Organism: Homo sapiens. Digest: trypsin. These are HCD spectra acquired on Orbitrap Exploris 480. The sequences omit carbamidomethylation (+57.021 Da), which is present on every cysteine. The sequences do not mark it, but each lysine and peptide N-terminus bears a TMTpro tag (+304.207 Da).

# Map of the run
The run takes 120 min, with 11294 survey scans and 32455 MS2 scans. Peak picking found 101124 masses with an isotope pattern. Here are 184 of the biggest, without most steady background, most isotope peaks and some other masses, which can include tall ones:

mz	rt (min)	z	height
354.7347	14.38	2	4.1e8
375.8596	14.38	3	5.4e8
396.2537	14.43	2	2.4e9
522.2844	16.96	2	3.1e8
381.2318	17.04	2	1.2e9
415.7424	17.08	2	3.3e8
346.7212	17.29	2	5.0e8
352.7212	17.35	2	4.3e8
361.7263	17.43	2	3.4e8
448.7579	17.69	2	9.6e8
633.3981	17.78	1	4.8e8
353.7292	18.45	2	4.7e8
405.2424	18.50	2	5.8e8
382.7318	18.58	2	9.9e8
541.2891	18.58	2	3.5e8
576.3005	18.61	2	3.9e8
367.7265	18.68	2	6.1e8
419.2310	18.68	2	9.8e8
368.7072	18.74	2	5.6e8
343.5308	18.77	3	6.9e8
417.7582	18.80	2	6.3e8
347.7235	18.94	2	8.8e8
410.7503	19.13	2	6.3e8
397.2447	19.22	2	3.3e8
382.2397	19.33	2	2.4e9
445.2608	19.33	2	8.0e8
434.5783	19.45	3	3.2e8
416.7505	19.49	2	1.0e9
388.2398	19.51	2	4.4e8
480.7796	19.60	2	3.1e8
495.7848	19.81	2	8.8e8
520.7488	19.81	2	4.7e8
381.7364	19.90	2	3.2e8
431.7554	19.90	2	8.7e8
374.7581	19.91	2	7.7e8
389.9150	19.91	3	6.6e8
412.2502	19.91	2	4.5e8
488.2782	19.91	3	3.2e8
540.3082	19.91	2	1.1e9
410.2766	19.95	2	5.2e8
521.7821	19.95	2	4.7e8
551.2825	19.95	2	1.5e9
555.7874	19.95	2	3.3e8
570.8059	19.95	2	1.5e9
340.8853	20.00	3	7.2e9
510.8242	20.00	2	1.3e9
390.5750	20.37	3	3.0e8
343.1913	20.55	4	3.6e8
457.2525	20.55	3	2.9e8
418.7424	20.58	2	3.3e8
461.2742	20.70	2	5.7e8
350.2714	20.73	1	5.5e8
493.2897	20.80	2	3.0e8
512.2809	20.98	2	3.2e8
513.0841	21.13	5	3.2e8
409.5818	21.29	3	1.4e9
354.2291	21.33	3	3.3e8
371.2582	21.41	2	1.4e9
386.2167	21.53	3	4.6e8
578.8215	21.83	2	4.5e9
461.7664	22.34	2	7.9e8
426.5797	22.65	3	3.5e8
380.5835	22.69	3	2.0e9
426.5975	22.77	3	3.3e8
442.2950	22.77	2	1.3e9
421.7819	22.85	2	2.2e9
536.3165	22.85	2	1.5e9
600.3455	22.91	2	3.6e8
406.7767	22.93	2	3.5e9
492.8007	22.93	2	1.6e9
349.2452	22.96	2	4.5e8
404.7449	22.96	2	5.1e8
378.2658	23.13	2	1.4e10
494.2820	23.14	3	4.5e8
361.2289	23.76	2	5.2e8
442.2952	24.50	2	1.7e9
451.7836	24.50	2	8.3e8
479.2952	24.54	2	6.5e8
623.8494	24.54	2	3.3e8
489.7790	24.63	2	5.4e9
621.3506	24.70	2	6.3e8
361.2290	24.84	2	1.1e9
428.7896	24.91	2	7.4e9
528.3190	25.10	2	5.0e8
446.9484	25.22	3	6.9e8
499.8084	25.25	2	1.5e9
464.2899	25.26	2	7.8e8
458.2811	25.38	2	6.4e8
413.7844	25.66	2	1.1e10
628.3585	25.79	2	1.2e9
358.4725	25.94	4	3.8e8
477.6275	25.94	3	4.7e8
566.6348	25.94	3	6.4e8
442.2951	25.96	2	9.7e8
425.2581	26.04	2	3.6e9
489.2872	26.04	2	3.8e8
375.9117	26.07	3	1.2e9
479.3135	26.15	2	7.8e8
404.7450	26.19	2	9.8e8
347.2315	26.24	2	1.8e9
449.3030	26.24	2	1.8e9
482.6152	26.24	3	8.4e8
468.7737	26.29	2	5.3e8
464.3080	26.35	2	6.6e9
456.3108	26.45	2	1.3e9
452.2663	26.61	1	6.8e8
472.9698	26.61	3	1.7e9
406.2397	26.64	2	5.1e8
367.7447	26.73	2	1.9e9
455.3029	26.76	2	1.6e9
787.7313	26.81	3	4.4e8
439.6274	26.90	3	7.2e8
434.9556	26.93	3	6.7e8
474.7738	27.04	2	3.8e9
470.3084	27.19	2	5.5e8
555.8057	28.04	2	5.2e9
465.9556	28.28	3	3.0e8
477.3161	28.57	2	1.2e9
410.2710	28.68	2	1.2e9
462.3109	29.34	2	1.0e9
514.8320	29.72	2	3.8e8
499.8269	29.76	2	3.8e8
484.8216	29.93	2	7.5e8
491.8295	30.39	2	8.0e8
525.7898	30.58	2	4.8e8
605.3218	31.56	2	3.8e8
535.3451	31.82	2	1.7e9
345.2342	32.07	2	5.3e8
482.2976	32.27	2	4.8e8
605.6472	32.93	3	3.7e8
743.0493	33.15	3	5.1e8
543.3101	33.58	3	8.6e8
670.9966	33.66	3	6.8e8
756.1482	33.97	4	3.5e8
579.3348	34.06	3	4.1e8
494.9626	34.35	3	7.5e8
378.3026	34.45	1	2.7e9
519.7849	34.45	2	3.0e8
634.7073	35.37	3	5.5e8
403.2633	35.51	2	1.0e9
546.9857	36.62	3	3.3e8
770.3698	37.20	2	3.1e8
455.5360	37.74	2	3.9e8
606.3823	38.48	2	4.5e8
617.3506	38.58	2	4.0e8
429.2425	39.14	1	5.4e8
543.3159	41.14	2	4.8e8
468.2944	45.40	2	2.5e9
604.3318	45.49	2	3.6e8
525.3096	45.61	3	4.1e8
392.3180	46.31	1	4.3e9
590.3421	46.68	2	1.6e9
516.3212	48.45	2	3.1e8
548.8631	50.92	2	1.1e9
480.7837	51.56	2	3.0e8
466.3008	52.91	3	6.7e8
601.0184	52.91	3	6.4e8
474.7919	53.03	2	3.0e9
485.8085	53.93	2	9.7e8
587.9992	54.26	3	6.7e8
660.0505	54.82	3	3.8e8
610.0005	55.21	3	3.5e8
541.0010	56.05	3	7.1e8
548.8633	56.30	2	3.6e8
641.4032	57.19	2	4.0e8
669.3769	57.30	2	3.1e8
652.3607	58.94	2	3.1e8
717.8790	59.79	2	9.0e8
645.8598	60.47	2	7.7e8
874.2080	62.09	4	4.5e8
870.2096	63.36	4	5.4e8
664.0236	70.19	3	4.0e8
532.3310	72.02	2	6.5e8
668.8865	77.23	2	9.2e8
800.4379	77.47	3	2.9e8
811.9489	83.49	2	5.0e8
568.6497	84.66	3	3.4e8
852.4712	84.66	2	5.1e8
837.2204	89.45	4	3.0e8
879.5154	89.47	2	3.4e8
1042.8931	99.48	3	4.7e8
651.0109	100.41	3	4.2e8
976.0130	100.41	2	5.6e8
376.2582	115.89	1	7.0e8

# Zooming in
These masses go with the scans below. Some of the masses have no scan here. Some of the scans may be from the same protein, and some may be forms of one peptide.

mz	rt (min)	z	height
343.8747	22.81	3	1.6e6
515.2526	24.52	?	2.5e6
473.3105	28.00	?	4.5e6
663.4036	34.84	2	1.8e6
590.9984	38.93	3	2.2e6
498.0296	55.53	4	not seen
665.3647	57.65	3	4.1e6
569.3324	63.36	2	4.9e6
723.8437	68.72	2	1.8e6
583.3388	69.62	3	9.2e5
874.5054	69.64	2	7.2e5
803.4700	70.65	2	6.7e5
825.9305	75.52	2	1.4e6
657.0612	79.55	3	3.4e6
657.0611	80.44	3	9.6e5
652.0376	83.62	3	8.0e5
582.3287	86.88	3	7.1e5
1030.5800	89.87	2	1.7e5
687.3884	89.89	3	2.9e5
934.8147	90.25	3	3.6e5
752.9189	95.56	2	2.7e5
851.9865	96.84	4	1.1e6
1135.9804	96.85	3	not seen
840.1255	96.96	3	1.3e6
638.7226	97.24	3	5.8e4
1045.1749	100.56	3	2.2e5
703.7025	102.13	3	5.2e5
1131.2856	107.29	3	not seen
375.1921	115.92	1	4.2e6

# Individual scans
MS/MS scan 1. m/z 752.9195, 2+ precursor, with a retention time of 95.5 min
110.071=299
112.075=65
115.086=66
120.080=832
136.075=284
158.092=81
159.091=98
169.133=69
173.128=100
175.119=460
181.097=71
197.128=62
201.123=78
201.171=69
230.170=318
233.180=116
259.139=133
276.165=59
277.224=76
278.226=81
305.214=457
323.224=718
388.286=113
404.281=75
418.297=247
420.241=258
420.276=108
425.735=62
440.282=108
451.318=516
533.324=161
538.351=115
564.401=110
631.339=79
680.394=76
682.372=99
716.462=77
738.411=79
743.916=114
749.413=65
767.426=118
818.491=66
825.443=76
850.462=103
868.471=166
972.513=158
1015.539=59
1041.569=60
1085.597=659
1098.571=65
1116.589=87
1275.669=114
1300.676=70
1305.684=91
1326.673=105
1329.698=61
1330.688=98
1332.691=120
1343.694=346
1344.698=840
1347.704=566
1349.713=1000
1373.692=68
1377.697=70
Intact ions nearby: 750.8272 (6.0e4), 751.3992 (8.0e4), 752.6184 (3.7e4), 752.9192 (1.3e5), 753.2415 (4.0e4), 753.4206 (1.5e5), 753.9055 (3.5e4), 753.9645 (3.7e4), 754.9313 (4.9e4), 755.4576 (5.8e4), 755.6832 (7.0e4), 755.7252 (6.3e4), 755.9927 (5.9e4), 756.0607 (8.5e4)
Ion assignments: y(1) +R (175.119) | y(2) +T (276.165) | y(6) (738.411) | y(7) +S (825.443) | y(8) +F (972.513) | y(9) +L (1085.597) | b(1) +D (420.241) | b(2) +L (533.324) | b(3) +F (680.394) | b(4) +S (767.426) | b(5) +T (868.471) | b(6) +F (1015.539) | b(7) +T (1116.589) | y(1)-NH3 (158.092) | y(2)-NH3 (259.139) | b(4)-H2O (749.413) | b(5)-H2O (850.462) | b(7)-H2O (1098.571) | precursor-H2O++ (743.916) | imm F (120.080) | whole tag (305.214)
Possible sequences: {"DLFSTFTITR": 0.99}

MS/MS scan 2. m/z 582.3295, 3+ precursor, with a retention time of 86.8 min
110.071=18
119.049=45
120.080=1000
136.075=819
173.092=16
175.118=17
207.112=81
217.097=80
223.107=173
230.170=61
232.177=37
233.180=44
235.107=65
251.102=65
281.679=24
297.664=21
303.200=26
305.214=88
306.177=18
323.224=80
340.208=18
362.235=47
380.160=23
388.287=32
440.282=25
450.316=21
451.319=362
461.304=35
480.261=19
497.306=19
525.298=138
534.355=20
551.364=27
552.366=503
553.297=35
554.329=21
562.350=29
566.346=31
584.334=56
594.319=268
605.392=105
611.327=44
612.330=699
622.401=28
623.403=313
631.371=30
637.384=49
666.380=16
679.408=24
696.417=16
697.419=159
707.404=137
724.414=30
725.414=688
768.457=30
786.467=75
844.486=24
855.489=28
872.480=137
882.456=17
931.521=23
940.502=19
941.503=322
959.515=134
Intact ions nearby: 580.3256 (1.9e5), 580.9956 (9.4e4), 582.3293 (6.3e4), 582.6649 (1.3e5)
Ion assignments: y(1) +K (451.319) | y(2) +T (552.366) | y(3) +A (623.403) | y(4) +Y (786.467) | b(1) +G (362.235) | b(2) +Y (525.298) | b(3) +S (612.330) | b(4) +I (725.414) | b(5) +F (872.480) | b(6) +S (959.515) | y(2)-H2O (534.355) | y(3)-H2O (605.392) | y(3)-H2O++ (303.200) | y(4)-H2O (768.457) | y(5)-H2O (855.489) | b(3)-H2O (594.319) | b(4)-H2O (707.404) | b(6)-H2O (941.503) | a(2) (497.306) | a(3) (584.334) | a(4) (697.419) | a(5) (844.486) | a(6) (931.521) | int AT (173.092) | int FS-CO (207.112) | int FS-H2O (217.097) | int YS-CO (223.107) | int FS (235.107) | int YS (251.102) | imm F (120.080) | imm Y (136.075) | whole tag (305.214)
Possible sequences: {"GYSIFSYATK": 0.99}

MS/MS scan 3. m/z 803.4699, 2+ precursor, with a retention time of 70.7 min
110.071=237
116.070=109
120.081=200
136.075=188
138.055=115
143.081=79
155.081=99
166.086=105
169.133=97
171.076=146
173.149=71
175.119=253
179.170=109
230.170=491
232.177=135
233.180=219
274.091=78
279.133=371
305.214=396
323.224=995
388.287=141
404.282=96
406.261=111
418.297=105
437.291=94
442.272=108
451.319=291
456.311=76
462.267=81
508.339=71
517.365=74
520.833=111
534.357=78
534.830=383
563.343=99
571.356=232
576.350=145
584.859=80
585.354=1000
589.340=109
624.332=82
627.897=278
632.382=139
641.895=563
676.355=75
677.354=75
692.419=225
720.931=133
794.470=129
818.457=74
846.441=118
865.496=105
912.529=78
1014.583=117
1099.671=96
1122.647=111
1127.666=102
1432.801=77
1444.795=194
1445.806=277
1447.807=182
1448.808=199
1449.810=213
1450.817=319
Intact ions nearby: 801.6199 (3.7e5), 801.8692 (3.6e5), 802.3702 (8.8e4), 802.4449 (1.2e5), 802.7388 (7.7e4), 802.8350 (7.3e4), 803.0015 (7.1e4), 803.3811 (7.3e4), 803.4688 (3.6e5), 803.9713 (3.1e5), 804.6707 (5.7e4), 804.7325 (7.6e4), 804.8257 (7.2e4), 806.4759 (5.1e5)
Ion assignments: nothing assigned
Possible sequences: unidentified

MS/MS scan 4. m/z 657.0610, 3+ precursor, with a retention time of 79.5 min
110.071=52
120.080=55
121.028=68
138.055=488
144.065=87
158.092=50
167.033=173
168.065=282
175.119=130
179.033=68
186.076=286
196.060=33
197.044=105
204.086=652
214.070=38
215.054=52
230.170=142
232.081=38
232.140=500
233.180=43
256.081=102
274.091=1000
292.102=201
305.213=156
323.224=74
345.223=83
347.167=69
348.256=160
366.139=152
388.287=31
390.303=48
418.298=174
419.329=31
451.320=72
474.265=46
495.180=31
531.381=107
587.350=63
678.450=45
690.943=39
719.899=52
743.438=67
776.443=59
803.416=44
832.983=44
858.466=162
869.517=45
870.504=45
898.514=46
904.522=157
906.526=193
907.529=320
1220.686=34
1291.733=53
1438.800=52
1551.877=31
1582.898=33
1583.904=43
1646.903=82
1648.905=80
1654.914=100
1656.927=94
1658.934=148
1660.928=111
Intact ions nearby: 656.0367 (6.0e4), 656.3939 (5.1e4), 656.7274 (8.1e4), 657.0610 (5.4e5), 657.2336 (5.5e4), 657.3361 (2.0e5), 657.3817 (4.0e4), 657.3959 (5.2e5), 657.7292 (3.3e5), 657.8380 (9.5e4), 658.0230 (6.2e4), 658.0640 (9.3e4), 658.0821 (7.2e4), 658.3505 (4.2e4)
Ion assignments: y(1) +R (175.119) | y(2) +G (232.140) | y(3) +D (347.167) | y(8) (1220.686) | y(9) +A (1291.733) | y(10) +F (1438.800) | y(10)++ (719.899) | y(11) +I (1551.877) | y(11)++ (776.443) | b(1) +L (418.298) | b(2) +I (531.381) | b(3) +F (678.450) | b(10)++ (869.517) | y(1)-NH3 (158.092) | a(1) (390.303) | imm F (120.080) | whole tag (305.213)
Possible sequences: {"LIFAGKQLE(+14.02)DGR": 0.65}

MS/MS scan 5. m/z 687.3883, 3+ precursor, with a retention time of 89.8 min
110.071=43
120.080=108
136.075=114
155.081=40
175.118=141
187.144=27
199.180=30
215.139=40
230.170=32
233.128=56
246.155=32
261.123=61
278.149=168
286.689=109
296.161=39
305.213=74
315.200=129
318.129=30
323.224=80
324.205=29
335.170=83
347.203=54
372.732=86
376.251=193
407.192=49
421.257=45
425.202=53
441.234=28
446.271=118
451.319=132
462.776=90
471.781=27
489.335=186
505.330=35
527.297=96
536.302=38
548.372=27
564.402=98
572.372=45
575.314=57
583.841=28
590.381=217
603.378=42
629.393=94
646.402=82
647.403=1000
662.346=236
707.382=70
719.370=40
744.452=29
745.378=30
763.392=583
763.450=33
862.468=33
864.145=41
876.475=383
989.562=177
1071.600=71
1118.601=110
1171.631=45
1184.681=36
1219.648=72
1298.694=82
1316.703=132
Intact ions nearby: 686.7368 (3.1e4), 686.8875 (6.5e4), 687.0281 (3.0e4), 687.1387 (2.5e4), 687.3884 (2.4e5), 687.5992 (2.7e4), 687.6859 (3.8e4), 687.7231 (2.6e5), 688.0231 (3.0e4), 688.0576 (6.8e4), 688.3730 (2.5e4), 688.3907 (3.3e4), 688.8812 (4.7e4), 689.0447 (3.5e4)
Ion assignments: y(1) +R (175.118) | y(2) +A (246.155) | y(3) +T (347.203) | y(4) +V (446.271) | y(5) +E (575.314) | y(6) +S (662.346) | y(7) +T (763.392) | y(8) +I (876.475) | y(9) +L (989.562) | y(10) +E (1118.601) | y(11) +T (1219.648) | y(12) +P (1316.703) | y(13)++ +P (707.382) | b(1) +A (376.251) | b(2) +I (489.335) | b(3) +T (590.381) | b(4) +G (647.403) | b(5) +P (744.452) | b(8) +PTE (1071.600) | b(9) +L (1184.681) | y(7)-H2O (745.378) | y(12)-H2O (1298.694) | b(3)-H2O (572.372) | b(4)-H2O (629.393) | int GP (155.081) | int IT-CO (187.144) | int IT (215.139) | int PPT-H2O (278.149) | int PPT (296.161) | int TSE (318.129) | int PPTE (425.202) | int PTEL (441.234) | whole tag (305.213)
Possible sequences: {"AITGPPTELITSEVTAR": 0.99}

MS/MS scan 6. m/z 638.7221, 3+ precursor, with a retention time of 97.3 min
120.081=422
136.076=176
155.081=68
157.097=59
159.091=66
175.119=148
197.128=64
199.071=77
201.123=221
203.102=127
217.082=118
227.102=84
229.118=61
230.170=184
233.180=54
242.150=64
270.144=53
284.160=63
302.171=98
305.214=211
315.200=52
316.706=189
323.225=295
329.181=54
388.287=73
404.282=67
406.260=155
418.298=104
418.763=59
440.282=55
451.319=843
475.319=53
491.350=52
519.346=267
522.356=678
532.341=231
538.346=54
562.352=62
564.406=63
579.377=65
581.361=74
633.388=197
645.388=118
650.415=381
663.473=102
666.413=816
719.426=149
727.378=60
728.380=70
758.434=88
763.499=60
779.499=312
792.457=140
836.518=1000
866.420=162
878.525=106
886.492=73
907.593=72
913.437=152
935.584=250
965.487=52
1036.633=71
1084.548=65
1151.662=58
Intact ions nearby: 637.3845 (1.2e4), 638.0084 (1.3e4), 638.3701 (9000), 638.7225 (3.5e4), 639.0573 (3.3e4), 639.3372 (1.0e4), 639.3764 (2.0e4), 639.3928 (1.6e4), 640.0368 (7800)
Ion assignments: y(1) +K (451.319) | y(2) +A (522.356) | y(3) +Q (650.415) | y(4) +L (763.499) | y(5) +N(+0.98) (878.525) | b(1) +T (406.260) | b(2) +L (519.346) | b(3) +F (666.413) | b(4) +L (779.499) | b(5) +G (836.518) | b(6) +V (935.584) | b(7) +T (1036.633) | b(8) +N(+0.98) (1151.662) | y(3)-NH3 (633.388) | a(2) (491.350) | a(6) (907.593) | int GV (157.097) | int TN(+0.98)-H2O (199.071) | int VT (201.123) | int TN(+0.98) (217.082) | int N(+0.98)L (229.118) | int LQ (242.150) | imm F (120.081) | whole tag (305.214)
Possible sequences: {"TLFLGVTN(+0.98)LQAK": 0.99}

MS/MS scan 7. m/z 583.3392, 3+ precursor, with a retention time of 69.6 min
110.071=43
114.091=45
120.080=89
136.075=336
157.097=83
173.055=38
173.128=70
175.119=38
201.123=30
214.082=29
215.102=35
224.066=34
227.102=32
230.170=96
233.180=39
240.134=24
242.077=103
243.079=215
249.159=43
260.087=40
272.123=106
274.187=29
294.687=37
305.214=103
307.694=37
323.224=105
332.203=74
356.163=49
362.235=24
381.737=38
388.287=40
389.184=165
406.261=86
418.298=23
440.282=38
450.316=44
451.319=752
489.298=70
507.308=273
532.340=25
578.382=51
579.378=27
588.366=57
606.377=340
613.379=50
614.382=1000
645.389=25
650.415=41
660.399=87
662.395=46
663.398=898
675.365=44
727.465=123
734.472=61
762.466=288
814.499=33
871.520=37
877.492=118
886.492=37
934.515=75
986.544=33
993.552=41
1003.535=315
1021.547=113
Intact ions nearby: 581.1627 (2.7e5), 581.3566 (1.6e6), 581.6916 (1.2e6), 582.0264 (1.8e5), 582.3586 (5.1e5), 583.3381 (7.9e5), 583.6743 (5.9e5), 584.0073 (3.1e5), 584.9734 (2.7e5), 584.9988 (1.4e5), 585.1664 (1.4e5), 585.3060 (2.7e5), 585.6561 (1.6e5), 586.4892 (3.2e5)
Ion assignments: y(1) +K (451.319) | y(2) +Y (614.382) | y(2)++ (307.694) | y(3) +L (727.465) | y(4) +S (814.499) | y(5) +G (871.520) | y(6) +D (986.544) | b(1) +T (406.261) | b(2) +T (507.308) | b(3) +V (606.377) | b(4) +G (663.398) | b(5) +V (762.466) | b(6) +D (877.492) | b(7) +G (934.515) | b(8) +S (1021.547) | b(2)-H2O (489.298) | b(3)-H2O (588.366) | b(4)-H2O (645.389) | b(8)-H2O (1003.535) | a(3) (578.382) | a(5) (734.472) | a(8) (993.552) | int VG (157.097) | int DG (173.055) | int TV-CO (173.128) | int TV (201.123) | int VD (215.102) | int DGS-H2O (242.077) | int DGS (260.087) | int GVD (272.123) | imm Y (136.075) | whole tag (305.214)
Possible sequences: {"TTVGVDGSLYK": 0.99}

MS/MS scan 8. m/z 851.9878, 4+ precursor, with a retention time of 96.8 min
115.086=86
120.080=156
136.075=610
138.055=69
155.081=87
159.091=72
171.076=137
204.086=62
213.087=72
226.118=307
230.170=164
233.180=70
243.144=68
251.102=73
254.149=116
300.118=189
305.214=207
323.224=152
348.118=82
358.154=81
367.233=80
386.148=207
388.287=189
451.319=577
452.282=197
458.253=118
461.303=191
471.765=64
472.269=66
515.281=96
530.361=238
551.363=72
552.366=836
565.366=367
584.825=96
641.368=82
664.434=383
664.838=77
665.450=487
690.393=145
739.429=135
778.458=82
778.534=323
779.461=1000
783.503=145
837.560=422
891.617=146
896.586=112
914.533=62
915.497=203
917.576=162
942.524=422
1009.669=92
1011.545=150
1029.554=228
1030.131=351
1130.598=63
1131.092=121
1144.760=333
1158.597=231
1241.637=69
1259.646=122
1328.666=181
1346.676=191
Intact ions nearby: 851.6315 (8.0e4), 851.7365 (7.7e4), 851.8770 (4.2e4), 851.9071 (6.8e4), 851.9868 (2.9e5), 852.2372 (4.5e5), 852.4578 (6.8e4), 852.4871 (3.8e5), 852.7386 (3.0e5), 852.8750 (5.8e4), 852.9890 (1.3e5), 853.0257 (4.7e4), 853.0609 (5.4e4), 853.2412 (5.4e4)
Ion assignments: y(1) +K (451.319) | y(2) +T (552.366) | y(3) +L (665.450) | y(4) +L (778.534) | y(5) +I (891.617) | y(8) +PGV (1144.760) | y(10)++ +PK (837.560) | y(11)++ +C (917.576) | y(13)++ +PQ (1030.131) | b(1) +F (452.282) | b(2) +I (565.366) | b(3) +V (664.434) | b(4) +D (779.461) | b(5) +Y (942.524) | b(6) +S (1029.554) | b(7) +E (1158.597) | b(8) +T (1259.646) | b(9) +S (1346.676) | b(14)++ (1131.092) | b(6)-H2O (1011.545) | b(8)-H2O (1241.637) | b(9)-H2O (1328.666) | a(5) (914.533) | a(7) (1130.598) | int PG (155.081) | int PQ (226.118) | int YS (251.102) | int PGV (254.149) | int PGVI (367.233) | int PQC (386.148) | int PK (530.361) | int CPK (690.393) | int PKPGV (783.503) | int PKPGVI (896.586) | int PQCPK (915.497) | imm F (120.080) | imm Y (136.075) | whole tag (305.214)
Possible sequences: {"FIVDYSETSPQCPKPGVILLTK": 0.99}

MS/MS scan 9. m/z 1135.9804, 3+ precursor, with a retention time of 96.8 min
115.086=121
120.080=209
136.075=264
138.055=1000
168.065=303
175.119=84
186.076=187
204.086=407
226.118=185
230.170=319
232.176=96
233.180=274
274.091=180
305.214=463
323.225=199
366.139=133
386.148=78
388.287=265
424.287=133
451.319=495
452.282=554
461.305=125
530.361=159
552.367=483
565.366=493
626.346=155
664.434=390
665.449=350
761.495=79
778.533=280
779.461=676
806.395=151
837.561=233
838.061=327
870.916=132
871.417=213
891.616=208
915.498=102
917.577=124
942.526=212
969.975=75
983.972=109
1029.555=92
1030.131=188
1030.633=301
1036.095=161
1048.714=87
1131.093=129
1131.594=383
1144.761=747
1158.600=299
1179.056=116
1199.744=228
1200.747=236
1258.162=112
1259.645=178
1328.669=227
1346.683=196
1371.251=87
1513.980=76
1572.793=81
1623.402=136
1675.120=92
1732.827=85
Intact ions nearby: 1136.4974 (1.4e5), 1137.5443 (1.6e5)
Ion assignments: y(1) +K (451.319) | y(2) +T (552.367) | y(3) +L (665.449) | y(4) +L (778.533) | y(5) +I (891.616) | y(8) +PGV (1144.761) | y(10)++ +PK (837.561) | y(11)++ +C (917.577) | y(13)++ +PQ (1030.131) | y(19)++ (1371.251) | b(1) +F (452.282) | b(2) +I (565.366) | b(3) +V (664.434) | b(4) +D (779.461) | b(5) +Y (942.526) | b(6) +S (1029.555) | b(7) +E (1158.600) | b(8) +T (1259.645) | b(9) +S (1346.683) | b(14)++ (1131.093) | b(9)-H2O (1328.669) | a(1) (424.287) | int PQ (226.118) | int PQC (386.148) | int PK (530.361) | int PQCPK (915.498) | imm F (120.080) | imm Y (136.075) | whole tag (305.214) | y(10)++ isotope (838.061) | y(13)++ isotope (1030.633) | b(14)++ isotope (1131.594)
Possible sequences: {"FIVDYSETSPQCPKPGVILLTK at M+1": 0.90}

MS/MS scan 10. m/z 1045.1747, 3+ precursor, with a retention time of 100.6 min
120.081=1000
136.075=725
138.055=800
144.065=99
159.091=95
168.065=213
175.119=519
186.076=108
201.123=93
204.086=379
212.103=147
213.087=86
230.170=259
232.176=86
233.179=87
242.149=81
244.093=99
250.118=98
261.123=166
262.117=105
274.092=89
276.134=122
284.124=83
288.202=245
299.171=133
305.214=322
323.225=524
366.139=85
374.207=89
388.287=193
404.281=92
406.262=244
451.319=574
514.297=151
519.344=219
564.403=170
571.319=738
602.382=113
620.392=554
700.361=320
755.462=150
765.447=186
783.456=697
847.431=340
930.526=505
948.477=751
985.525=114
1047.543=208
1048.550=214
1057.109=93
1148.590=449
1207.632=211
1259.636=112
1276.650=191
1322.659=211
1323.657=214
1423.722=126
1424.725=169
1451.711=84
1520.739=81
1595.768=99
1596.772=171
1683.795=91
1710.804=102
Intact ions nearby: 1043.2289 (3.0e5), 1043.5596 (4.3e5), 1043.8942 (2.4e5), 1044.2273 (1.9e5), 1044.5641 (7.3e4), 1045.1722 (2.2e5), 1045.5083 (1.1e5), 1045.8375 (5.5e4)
Ion assignments: y(1) +R (175.119) | y(2) +I (288.202) | y(4) +PE (514.297) | y(5) +G (571.319) | y(6) +E (700.361) | y(7) +F (847.431) | y(8) +T (948.477) | y(9) +V (1047.543) | y(10) +T (1148.590) | y(11) +Q (1276.650) | y(12) +F (1423.722) | y(14) +GD (1595.768) | b(1) +T (406.262) | b(2) +L (519.344) | b(3) +T (620.392) | b(4) +Y (783.456) | b(5) +F (930.526) | b(7) +NY (1207.632) | b(8) +D (1322.659) | y(11)-NH3 (1259.636) | b(3)-H2O (602.382) | b(4)-H2O (765.447) | a(4) (755.462) | int TV (201.123) | int DQ (244.093) | int FN (262.117) | int FQ (276.134) | int EGP (284.124) | imm F (120.081) | imm Y (136.075) | whole tag (305.214) | y(9) isotope (1048.550) | b(8) isotope (1323.657) | y(12) isotope (1424.725) | y(14) isotope (1596.772)
Possible sequences: {"TLTYFNYDQSGDFQTVTFEGPEIR at M+1": 0.99}

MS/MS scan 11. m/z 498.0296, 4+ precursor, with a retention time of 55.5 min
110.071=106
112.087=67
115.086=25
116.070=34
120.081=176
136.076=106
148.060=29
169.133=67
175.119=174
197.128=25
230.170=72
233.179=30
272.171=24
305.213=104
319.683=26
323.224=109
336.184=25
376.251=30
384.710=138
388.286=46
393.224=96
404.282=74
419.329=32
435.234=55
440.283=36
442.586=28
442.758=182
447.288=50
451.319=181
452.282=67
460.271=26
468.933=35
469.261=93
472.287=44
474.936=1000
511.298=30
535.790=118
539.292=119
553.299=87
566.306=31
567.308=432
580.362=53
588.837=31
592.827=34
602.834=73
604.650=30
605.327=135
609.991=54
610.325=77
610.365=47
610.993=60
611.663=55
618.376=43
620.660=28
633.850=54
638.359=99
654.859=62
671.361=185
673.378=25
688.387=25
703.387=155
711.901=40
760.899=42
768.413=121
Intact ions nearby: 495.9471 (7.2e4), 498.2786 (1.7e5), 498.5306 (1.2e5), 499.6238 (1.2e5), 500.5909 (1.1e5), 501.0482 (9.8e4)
Ion assignments: y(1) +R (175.119) | y(2) +P (272.171) | y(3) +Y (435.234) | y(5) +PR (688.387) | y(6)++ +P (393.224) | y(7)++ +V (442.758) | y(9)++ +GE (535.790) | y(11)+++ +VR (442.586) | y(12)++ +P (711.901) | y(12)+++ (474.936) | b(1) +F (452.282) | b(2) +D (567.308) | b(5)++ +PVR (460.271) | b(7)++ +GE (553.299) | b(8)++ +V (602.834) | y(5)-NH3 (671.361) | y(5)-NH3++ (336.184) | y(6)-NH3 (768.413) | y(6)-NH3++ (384.710) | y(10)-NH3++ (605.327) | y(11)-NH3++ (654.859) | y(12)-NH3++ (703.387) | y(13)-NH3++ (760.899) | int PV-CO (169.133) | int PV (197.128) | int PVRGE (539.292) | int PVRGEV (638.359) | imm R-NH3 (112.087) | imm F (120.081) | imm Y (136.076) | whole tag (305.213)
Possible sequences: {"FDPVRGEVPPRYPR": 0.99}

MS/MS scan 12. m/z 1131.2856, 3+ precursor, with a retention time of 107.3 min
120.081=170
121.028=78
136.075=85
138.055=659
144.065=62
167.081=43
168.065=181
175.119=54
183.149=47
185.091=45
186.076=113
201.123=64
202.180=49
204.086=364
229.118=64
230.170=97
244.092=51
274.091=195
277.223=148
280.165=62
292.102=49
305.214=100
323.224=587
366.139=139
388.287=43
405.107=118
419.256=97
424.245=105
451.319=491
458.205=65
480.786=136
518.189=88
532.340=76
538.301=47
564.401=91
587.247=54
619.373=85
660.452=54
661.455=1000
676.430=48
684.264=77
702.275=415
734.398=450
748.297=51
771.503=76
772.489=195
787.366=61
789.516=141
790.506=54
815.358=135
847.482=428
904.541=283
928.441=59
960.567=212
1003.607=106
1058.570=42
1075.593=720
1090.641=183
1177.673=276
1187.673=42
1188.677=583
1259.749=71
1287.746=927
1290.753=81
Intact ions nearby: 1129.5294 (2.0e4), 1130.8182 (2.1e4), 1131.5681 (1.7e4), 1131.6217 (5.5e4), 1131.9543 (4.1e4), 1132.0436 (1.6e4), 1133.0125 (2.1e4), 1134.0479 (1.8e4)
Ion assignments: y(1) +K (451.319) | y(2) +L (564.401) | y(3) +P (661.455) | y(4) +Q (789.516) | y(5) +D (904.541) | y(6) +V (1003.607) | y(7) +S (1090.641) | y(8) +S (1177.673) | y(9) +L (1290.753) | b(1) +N (419.256) | b(2) +L (532.340) | b(3) +S (619.373) | b(4) +D (734.398) | b(5) +L (847.482) | b(6) +I (960.567) | b(7) +D (1075.593) | b(8) +L (1188.677) | b(9) +V (1287.746) | y(4)-H2O (771.503) | y(4)-NH3 (772.489) | b(7)-NH3 (1058.570) | a(9) (1259.749) | int PS-H2O (167.081) | int PS (185.091) | int LS (201.123) | int DL (229.118) | int DQ (244.092) | int CED (405.107) | int PSLC (458.205) | int LCED (518.189) | int PSLCE (587.247) | int PSLCED (702.275) | whole tag (305.214)
Possible sequences: {"NLSDLIDLVPSLCEDLLSSVDQPLK": 0.99}

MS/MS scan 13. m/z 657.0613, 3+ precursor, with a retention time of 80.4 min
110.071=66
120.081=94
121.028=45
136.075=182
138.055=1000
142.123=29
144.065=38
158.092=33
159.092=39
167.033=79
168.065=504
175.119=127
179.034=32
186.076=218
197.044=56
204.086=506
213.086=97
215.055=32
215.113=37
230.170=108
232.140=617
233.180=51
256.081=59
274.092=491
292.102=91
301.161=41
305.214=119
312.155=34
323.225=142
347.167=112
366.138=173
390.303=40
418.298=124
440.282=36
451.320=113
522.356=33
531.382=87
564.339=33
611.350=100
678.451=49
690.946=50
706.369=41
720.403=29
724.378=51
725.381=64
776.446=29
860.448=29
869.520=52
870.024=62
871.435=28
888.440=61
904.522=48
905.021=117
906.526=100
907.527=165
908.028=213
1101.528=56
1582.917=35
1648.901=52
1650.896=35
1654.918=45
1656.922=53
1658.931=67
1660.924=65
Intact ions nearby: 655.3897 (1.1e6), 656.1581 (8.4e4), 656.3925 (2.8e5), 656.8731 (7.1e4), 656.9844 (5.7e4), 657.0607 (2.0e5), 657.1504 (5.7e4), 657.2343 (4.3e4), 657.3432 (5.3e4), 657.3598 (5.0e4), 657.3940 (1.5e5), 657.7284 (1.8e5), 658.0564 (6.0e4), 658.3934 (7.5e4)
Ion assignments: y(1) +R (175.119) | y(2) +G (232.140) | y(3) +D (347.167) | y(11)++ (776.446) | b(1) +L (418.298) | b(2) +I (531.382) | b(3) +F (678.451) | b(10)++ (869.520) | y(1)-NH3 (158.092) | y(2)-NH3 (215.113) | a(1) (390.303) | imm F (120.081) | whole tag (305.214) | b(10)++ isotope (870.024)
Possible sequences: {"LIFAGKQLE(+14.02)DGR": 0.55}

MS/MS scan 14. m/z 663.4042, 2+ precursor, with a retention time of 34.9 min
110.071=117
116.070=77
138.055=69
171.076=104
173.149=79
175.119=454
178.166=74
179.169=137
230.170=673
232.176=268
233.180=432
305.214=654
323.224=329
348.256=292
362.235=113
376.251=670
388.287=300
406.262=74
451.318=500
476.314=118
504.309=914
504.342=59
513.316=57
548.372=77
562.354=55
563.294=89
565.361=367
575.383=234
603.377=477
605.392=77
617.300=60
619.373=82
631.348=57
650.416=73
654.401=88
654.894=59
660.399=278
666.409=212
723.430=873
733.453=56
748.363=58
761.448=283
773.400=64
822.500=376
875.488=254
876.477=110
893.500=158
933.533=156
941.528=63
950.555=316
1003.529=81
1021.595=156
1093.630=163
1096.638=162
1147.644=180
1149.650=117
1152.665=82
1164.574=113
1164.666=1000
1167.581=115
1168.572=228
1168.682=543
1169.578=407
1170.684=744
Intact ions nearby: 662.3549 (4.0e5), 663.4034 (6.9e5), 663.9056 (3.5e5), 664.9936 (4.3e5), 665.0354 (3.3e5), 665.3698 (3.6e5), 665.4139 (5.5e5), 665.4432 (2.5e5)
Ion assignments: y(1) +K (451.318) | y(2) +N (565.361) | y(3) +T (666.409) | y(4) +G (723.430) | y(5) +V (822.500) | y(6) +Q (950.555) | b(1) +A (376.251) | b(2) +Q (504.309) | b(3) +V (603.377) | b(4) +G (660.399) | b(5) +T (761.448) | b(6) +N (875.488) | y(6)-NH3 (933.533) | a(1) (348.256) | a(2) (476.314) | a(3) (575.383) | a(5) (733.453) | precursor-H2O++ (654.401) | precursor-NH3++ (654.894) | whole tag (305.214)
Possible sequences: {"AQVGTNK": 0.99}

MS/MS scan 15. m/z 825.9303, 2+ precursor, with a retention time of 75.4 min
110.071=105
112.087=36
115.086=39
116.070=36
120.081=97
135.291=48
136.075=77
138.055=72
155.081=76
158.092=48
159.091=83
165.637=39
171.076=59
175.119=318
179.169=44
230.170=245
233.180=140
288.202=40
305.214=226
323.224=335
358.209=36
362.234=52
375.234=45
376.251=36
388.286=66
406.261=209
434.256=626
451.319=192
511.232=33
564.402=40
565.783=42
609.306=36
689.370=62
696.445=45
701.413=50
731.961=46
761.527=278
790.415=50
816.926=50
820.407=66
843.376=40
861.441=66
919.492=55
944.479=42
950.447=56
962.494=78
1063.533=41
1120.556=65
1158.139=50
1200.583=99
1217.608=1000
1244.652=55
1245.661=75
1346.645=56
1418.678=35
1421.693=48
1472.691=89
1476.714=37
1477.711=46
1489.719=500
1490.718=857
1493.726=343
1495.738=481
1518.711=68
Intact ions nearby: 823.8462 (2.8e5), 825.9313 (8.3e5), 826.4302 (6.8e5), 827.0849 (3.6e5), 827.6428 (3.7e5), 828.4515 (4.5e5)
Ion assignments: y(1) +R (175.119) | y(2) +L (288.202) | y(3) +S (375.234) | y(5) +WQ (689.370) | y(6) +T (790.415) | y(7) +C (950.447) | y(8) +L (1063.533) | y(9) +G (1120.556) | y(10) +P (1217.608) | y(10)++ (609.306) | b(1) +E (434.256) | b(4) +PGL (701.413) | b(5) +C (861.441) | b(6) +T (962.494) | y(1)-NH3 (158.092) | y(3)-NH3 (358.209) | y(10)-NH3 (1200.583) | b(6)-H2O (944.479) | b(9)-NH3 (1346.645) | a(1) (406.261) | precursor-H2O++ (816.926) | imm R-NH3 (112.087) | imm W (159.091) | whole tag (305.214)
Possible sequences: {"EPGLCTWQSLR": 0.99}

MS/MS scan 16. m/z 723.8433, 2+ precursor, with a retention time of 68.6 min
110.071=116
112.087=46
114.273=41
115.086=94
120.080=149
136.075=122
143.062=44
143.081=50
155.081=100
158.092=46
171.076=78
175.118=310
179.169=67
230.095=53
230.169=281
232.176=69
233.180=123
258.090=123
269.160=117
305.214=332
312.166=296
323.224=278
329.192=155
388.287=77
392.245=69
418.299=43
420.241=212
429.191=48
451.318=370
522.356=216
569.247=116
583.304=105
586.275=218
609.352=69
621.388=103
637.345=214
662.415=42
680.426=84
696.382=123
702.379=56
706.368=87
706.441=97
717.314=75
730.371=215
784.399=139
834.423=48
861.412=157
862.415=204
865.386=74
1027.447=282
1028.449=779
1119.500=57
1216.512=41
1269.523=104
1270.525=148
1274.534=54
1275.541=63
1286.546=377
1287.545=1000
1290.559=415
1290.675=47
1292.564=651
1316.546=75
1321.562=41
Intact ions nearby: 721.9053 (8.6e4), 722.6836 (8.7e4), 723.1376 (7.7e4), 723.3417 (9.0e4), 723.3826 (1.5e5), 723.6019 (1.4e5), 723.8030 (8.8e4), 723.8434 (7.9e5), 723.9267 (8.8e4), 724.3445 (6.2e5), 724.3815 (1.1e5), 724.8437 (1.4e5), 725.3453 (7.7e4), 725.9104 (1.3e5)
Ion assignments: y(1) +R (175.118) | y(3) +PG (329.192) | y(5) +PC (586.275) | y(6) +M (717.314) | y(8) +YF (1027.447) | b(1) +D (420.241) | b(2) +Y (583.304) | b(3) +F (730.371) | b(4) +M (861.412) | y(1)-NH3 (158.092) | y(3)-NH3 (312.166) | y(5)-NH3 (569.247) | a(1) (392.245) | a(3) (702.379) | imm R-NH3 (112.087) | imm F (120.080) | imm Y (136.075) | whole tag (305.214)
Possible sequences: {"DYFMPCPGR": 0.99}

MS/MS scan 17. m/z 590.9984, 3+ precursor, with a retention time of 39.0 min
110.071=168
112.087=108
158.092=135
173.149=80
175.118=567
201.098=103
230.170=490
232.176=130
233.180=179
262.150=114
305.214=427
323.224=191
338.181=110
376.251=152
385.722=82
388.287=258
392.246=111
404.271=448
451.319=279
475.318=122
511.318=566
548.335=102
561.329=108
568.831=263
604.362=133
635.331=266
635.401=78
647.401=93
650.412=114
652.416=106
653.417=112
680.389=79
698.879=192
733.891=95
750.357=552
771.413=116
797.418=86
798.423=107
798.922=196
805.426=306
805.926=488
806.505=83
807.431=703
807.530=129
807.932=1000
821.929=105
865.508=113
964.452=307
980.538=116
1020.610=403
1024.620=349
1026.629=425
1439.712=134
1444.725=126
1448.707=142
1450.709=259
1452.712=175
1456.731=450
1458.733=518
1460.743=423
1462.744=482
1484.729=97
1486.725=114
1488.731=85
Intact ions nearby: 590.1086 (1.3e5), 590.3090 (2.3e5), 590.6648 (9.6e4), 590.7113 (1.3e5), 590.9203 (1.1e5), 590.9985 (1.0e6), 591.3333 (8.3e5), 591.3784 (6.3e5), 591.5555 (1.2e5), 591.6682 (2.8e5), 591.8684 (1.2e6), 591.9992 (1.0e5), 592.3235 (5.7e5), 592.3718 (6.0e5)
Ion assignments: y(1) +R (175.118) | y(2) +S (262.150) | y(4) +KI (807.530) | y(4)++ (404.271) | y(6)++ +VN(+0.98) (511.318) | y(7)++ +D (568.831) | b(1) +S (392.246) | b(3) +QD (635.331) | b(4) +D (750.357) | b(6) +VN(+0.98) (964.452) | b(7)++ +K (698.879) | y(1)-NH3 (158.092) | int VN(+0.98)K (647.401) | imm R-NH3 (112.087) | whole tag (305.214)
Possible sequences: {"SQDDVN(+0.98)KISR": 0.99}

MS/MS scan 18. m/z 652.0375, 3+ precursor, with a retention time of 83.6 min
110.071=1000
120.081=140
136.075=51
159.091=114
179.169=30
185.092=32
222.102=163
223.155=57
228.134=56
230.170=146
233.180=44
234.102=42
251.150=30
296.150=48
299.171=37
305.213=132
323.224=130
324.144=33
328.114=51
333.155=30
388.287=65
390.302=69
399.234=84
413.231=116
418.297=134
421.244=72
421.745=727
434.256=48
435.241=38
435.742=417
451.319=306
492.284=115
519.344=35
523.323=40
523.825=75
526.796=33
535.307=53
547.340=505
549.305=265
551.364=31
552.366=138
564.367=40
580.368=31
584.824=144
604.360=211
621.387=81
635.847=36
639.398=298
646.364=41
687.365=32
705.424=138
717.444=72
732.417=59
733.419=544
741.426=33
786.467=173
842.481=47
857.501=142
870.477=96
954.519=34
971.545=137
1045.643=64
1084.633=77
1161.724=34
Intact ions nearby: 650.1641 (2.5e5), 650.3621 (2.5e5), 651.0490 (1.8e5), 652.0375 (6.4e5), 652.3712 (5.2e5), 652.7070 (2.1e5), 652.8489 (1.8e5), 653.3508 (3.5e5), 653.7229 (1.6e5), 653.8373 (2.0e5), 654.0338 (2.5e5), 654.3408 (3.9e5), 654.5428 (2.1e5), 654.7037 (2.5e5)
Ion assignments: y(1) +K (451.319) | y(2) +T (552.366) | y(3) +S (639.398) | y(4) +F (786.467) | y(5) +A (857.501) | y(6) +N (971.545) | y(7) +L (1084.633) | b(1) +I (418.297) | b(2) +E (547.340) | b(3) +W (733.419) | b(4) +H (870.477) | b(4)++ (435.742) | b(5)++ +L (492.284) | b(6)++ +N (549.305) | b(7)++ +A (584.824) | y(3)-H2O (621.387) | y(6)-NH3 (954.519) | a(1) (390.302) | a(2) (519.344) | a(3) (705.424) | a(4) (842.481) | precursor-NH3+++ (646.364) | int HL-CO (223.155) | int LN (228.134) | int HL (251.150) | int WH-CO (296.150) | int LNA (299.171) | int WH (324.144) | int NAF (333.155) | imm H (110.071) | imm F (120.081) | imm W (159.091) | whole tag (305.213)
Possible sequences: {"IEWHLNAFSTK": 0.99}

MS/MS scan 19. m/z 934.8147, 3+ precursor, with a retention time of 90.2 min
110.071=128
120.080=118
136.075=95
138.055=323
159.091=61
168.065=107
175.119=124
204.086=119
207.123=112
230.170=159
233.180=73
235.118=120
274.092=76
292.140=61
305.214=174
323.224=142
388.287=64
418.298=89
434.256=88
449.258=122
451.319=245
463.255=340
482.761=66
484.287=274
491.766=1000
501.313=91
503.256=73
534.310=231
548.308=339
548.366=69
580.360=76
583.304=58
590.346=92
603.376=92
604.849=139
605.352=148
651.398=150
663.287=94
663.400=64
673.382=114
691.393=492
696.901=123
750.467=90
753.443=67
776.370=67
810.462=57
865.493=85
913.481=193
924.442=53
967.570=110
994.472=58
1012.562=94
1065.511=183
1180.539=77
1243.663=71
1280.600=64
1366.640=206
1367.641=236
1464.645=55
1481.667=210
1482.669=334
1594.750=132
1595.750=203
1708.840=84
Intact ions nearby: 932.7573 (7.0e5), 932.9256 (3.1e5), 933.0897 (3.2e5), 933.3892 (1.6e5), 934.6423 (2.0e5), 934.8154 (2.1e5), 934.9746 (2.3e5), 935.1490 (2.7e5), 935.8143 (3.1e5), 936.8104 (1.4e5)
Ion assignments: y(1) +R (175.119) | y(5) (503.256) | y(6) +C (663.287) | y(7) +I (776.370) | y(9) +AF (994.472) | y(10) +A (1065.511) | y(11) +D (1180.539) | y(13) +SV (1366.640) | y(14) +D (1481.667) | y(15) +L (1594.750) | b(1) +E (434.256) | b(3) +VG (590.346) | b(4) +T (691.393) | b(6)++ +PH (463.255) | b(7)++ +G (491.766) | b(8)++ +I (548.308) | b(9)++ +I (604.849) | y(14)-NH3 (1464.645) | b(4)-H2O (673.382) | b(7)-H2O++ (482.761) | a(4) (663.400) | int PH-CO (207.123) | int PH (235.118) | int PHG (292.140) | imm H (110.071) | imm F (120.080) | whole tag (305.214) | b(9)++ isotope (605.352) | y(13) isotope (1367.641) | y(14) isotope (1482.669) | y(15) isotope (1595.750)
Possible sequences: {"EVGTPHGIILDSVDAAFICPGSSR": 0.99}
Probable second peptide in the scan: KDDPLTNLNTAFDVAEK [z=3] - y(1) (451.319) | y(2) (580.360) | y(3) (651.398) | y(4) (750.467) | y(5) (865.493) | b(3) (967.570) | y(6) (1012.562)

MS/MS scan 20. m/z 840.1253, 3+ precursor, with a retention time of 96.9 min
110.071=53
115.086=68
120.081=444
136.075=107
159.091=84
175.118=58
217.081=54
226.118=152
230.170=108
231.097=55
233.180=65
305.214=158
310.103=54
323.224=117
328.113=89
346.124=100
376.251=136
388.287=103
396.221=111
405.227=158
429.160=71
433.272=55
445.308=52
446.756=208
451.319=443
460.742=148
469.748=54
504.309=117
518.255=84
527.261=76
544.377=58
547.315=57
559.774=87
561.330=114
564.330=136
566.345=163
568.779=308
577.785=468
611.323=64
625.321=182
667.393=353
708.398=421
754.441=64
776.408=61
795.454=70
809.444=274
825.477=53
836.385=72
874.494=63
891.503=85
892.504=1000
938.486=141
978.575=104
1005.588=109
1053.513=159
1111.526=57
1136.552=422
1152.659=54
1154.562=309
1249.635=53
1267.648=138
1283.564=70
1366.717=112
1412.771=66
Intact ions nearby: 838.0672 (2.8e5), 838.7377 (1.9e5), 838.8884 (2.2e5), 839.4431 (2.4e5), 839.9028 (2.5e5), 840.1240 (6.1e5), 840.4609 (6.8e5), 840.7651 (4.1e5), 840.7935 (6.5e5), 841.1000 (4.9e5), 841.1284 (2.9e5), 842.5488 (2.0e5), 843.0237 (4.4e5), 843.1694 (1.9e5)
Ion assignments: y(1) +K (451.319) | y(2) +D (566.345) | y(3) +T (667.393) | y(4) +Q (795.454) | y(5) +P (892.504) | y(5)++ (446.756) | y(6) +L (1005.588) | y(7) +F (1152.659) | b(1) +A (376.251) | b(2) +Q (504.309) | b(3) +G (561.330) | b(4) +F (708.398) | b(5) +T (809.444) | b(6) +E (938.486) | b(7) +D (1053.513) | b(8) +T (1154.562) | b(9) +I (1267.648) | b(10) +V (1366.717) | y(5)-H2O (874.494) | b(8)-H2O (1136.552) | b(9)-H2O (1249.635) | int DT (217.081) | int PQ (226.118) | int TE (231.097) | int TED-H2O (328.113) | int TED (346.124) | imm F (120.081) | whole tag (305.214)
Possible sequences: {"AQGFTEDTIVFLPQTDK": 0.99}

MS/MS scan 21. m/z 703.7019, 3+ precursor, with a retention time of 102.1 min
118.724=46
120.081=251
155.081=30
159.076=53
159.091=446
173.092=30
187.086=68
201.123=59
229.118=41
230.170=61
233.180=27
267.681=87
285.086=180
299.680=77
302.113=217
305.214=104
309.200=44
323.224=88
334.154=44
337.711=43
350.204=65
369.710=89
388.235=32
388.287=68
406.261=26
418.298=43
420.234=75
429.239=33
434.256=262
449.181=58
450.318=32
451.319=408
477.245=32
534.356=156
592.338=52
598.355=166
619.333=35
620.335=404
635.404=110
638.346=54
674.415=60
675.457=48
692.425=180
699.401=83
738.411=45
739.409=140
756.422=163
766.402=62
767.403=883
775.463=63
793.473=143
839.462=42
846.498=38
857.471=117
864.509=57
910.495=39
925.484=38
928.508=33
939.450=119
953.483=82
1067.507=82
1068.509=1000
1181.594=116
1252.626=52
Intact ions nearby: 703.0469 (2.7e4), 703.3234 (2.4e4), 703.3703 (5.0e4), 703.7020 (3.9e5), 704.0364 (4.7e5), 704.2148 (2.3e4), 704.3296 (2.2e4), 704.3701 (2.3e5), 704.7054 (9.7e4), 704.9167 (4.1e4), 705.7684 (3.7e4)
Ion assignments: y(1) +K (451.319) | y(2) +M(+15.99) (598.355) | y(2)++ (299.680) | y(3) +T (699.401) | y(3)++ (350.204) | y(4) +G (756.422) | y(5) +T (857.471) | y(5)++ (429.239) | y(6) +A (928.508) | b(1) +E (434.256) | b(2) +W (620.335) | b(3) +F (767.403) | b(4) +W (953.483) | b(5) +D (1068.509) | b(6) +L (1181.594) | b(7) +A (1252.626) | y(2)-CH4SO (534.356) | y(2)-CH4SO++ (267.681) | y(3)-CH4SO (635.404) | y(4)-CH4SO (692.425) | y(4)-H2O (738.411) | y(4)-H2O++ (369.710) | y(5)-CH4SO (793.473) | y(5)-H2O (839.462) | y(5)-H2O++ (420.234) | y(6)-CH4SO (864.509) | y(6)-H2O (910.495) | a(1) (406.261) | a(2) (592.338) | a(3) (739.409) | a(4) (925.484) | int AT-H2O (155.081) | int TG (159.076) | int AT (173.092) | int DL-CO (201.123) | int DL (229.118) | int WD (302.113) | int WF (334.154) | int FWD (449.181) | imm F (120.081) | imm W (159.091) | whole tag (305.214)
Possible sequences: {"EWFWDLATGTM(+15.99)K": 0.99}

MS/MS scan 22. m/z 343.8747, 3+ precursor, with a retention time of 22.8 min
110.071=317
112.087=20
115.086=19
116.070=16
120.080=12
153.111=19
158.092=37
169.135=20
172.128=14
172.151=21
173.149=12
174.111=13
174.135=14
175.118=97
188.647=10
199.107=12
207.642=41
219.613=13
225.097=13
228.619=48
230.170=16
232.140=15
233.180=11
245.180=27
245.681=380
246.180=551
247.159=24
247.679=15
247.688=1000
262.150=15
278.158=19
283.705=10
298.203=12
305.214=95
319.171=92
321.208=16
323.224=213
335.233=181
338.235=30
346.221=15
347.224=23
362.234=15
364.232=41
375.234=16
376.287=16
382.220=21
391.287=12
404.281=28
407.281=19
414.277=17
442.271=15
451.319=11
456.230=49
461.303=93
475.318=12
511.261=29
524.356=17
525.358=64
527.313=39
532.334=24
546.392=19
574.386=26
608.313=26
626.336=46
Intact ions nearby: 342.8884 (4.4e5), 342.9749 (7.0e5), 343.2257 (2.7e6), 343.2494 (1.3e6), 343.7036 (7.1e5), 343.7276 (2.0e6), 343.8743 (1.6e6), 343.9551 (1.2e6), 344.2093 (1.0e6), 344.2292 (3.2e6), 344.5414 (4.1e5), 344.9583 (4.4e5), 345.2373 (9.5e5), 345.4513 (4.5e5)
Ion assignments: y(1) +R (175.118) | y(2) +G (232.140) | y(3) +S (319.171) | y(4) +H (456.230) | y(4)++ (228.619) | y(6) +GI (626.336) | b(1) +V (404.281) | b(2) +G (461.303) | b(3) +I (574.386) | y(1)-NH3 (158.092) | y(4)-H2O++ (219.613) | b(4)-H2O++ (347.224) | a(1) (376.287) | a(3) (546.392) | imm H (110.071) | imm R-NH3 (112.087) | whole tag (305.214)
Possible sequences: {"VGIHSGR": 0.99}

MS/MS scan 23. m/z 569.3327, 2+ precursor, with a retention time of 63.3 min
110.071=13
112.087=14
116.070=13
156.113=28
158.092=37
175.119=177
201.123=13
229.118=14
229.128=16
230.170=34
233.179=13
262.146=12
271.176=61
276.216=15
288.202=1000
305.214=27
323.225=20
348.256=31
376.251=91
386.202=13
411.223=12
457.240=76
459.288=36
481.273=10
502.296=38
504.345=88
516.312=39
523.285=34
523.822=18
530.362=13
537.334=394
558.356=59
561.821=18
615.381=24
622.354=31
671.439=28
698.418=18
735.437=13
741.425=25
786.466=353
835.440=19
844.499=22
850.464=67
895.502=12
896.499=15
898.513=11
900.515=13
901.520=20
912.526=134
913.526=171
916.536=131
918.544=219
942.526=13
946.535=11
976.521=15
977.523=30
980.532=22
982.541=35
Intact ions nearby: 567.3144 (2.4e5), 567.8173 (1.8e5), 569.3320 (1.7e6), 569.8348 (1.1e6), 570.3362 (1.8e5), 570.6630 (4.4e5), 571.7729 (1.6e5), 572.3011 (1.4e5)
Ion assignments: y(1) +R (175.119) | y(2) +L (288.202) | y(4) +LD (516.312) | y(5) +V (615.381) | b(1) +A (376.251) | b(2) +M(+15.99) (523.285) | b(3) +V (622.354) | b(4) +L (735.437) | b(5) +D (850.464) | y(1)-NH3 (158.092) | y(2)-NH3 (271.176) | y(3)-NH3 (386.202) | y(6)-CH4SO (698.418) | b(2)-CH4SO (459.288) | b(3)-CH4SO (558.356) | b(4)-CH4SO (671.439) | b(5)-CH4SO (786.466) | a(1) (348.256) | precursor-CH4SO++ (537.334) | int LD-CO (201.123) | int LD (229.118) | imm R-NH3 (112.087) | whole tag (305.214)
Possible sequences: {"AM(+15.99)VLDLR": 0.99}

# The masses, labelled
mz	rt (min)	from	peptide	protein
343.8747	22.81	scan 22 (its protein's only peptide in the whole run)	VGIHSGR	ADCY5 (or a close relative) (rests on one peptide)
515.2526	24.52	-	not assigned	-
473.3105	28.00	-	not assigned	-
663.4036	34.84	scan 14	AQVGTNK	CCL18
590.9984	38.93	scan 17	SQDDVN(+0.98)KISR	COL14A1
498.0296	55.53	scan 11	FDPVRGEVPPRYPR	HPX
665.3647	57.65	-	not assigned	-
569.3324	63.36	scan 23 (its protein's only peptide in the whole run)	AM(+15.99)VLDLR	PSME2 (rests on one peptide)
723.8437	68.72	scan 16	DYFMPCPGR	HPX
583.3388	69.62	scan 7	TTVGVDGSLYK	HK1
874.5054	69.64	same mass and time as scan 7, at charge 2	TTVGVDGSLYK	HK1
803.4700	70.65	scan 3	not assigned	-
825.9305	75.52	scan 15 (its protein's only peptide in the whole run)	EPGLCTWQSLR	TIMP1 (rests on one peptide)
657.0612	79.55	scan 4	LIFAGKQLE(+14.02)DGR (uncertain)	UBA52 (or a close relative), if the peptide is right
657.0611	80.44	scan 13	LIFAGKQLE(+14.02)DGR (uncertain)	UBA52 (or a close relative), if the peptide is right
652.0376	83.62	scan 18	IEWHLNAFSTK	COL14A1
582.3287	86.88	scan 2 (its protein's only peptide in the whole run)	GYSIFSYATK	CRP (rests on one peptide)
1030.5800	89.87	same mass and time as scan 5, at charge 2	AITGPPTELITSEVTAR	COL14A1
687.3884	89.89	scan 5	AITGPPTELITSEVTAR	COL14A1
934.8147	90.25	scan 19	EVGTPHGIILDSVDAAFICPGSSR	HPX
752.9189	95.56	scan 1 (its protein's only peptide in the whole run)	DLFSTFTITR	MAN2B1 (rests on one peptide)
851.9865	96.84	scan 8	FIVDYSETSPQCPKPGVILLTK	CCL18
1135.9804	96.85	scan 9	FIVDYSETSPQCPKPGVILLTK at M+1	CCL18
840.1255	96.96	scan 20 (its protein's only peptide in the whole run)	AQGFTEDTIVFLPQTDK	PTGDS (rests on one peptide)
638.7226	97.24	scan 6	TLFLGVTN(+0.98)LQAK	COL14A1
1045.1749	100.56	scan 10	TLTYFNYDQSGDFQTVTFEGPEIR at M+1	COL14A1
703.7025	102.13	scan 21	EWFWDLATGTM(+15.99)K	HPX
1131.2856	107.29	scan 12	NLSDLIDLVPSLCEDLLSSVDQPLK	CAPZB
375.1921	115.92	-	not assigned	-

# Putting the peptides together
- Scans 5, 6, 10, 17 and 18: 5 peptides of Collagen alpha-1(XIV) chain (COL14A1, Q05707). These scans cover residues 208-218, 351-367, 917-928, 1146-1155 and 1327-1350 of its 1796 residues.
- Scans 8, 9 and 14: 2 peptides of C-C motif chemokine 18 (CCL18, P55774). These scans cover residues 21-27 and 43-64 of its 89 residues.
- Scans 11, 16, 19 and 21: 4 peptides of Hemopexin (HPX, P02790). These scans cover residues 167-178, 209-222, 226-234 and 348-371 of its 462 residues.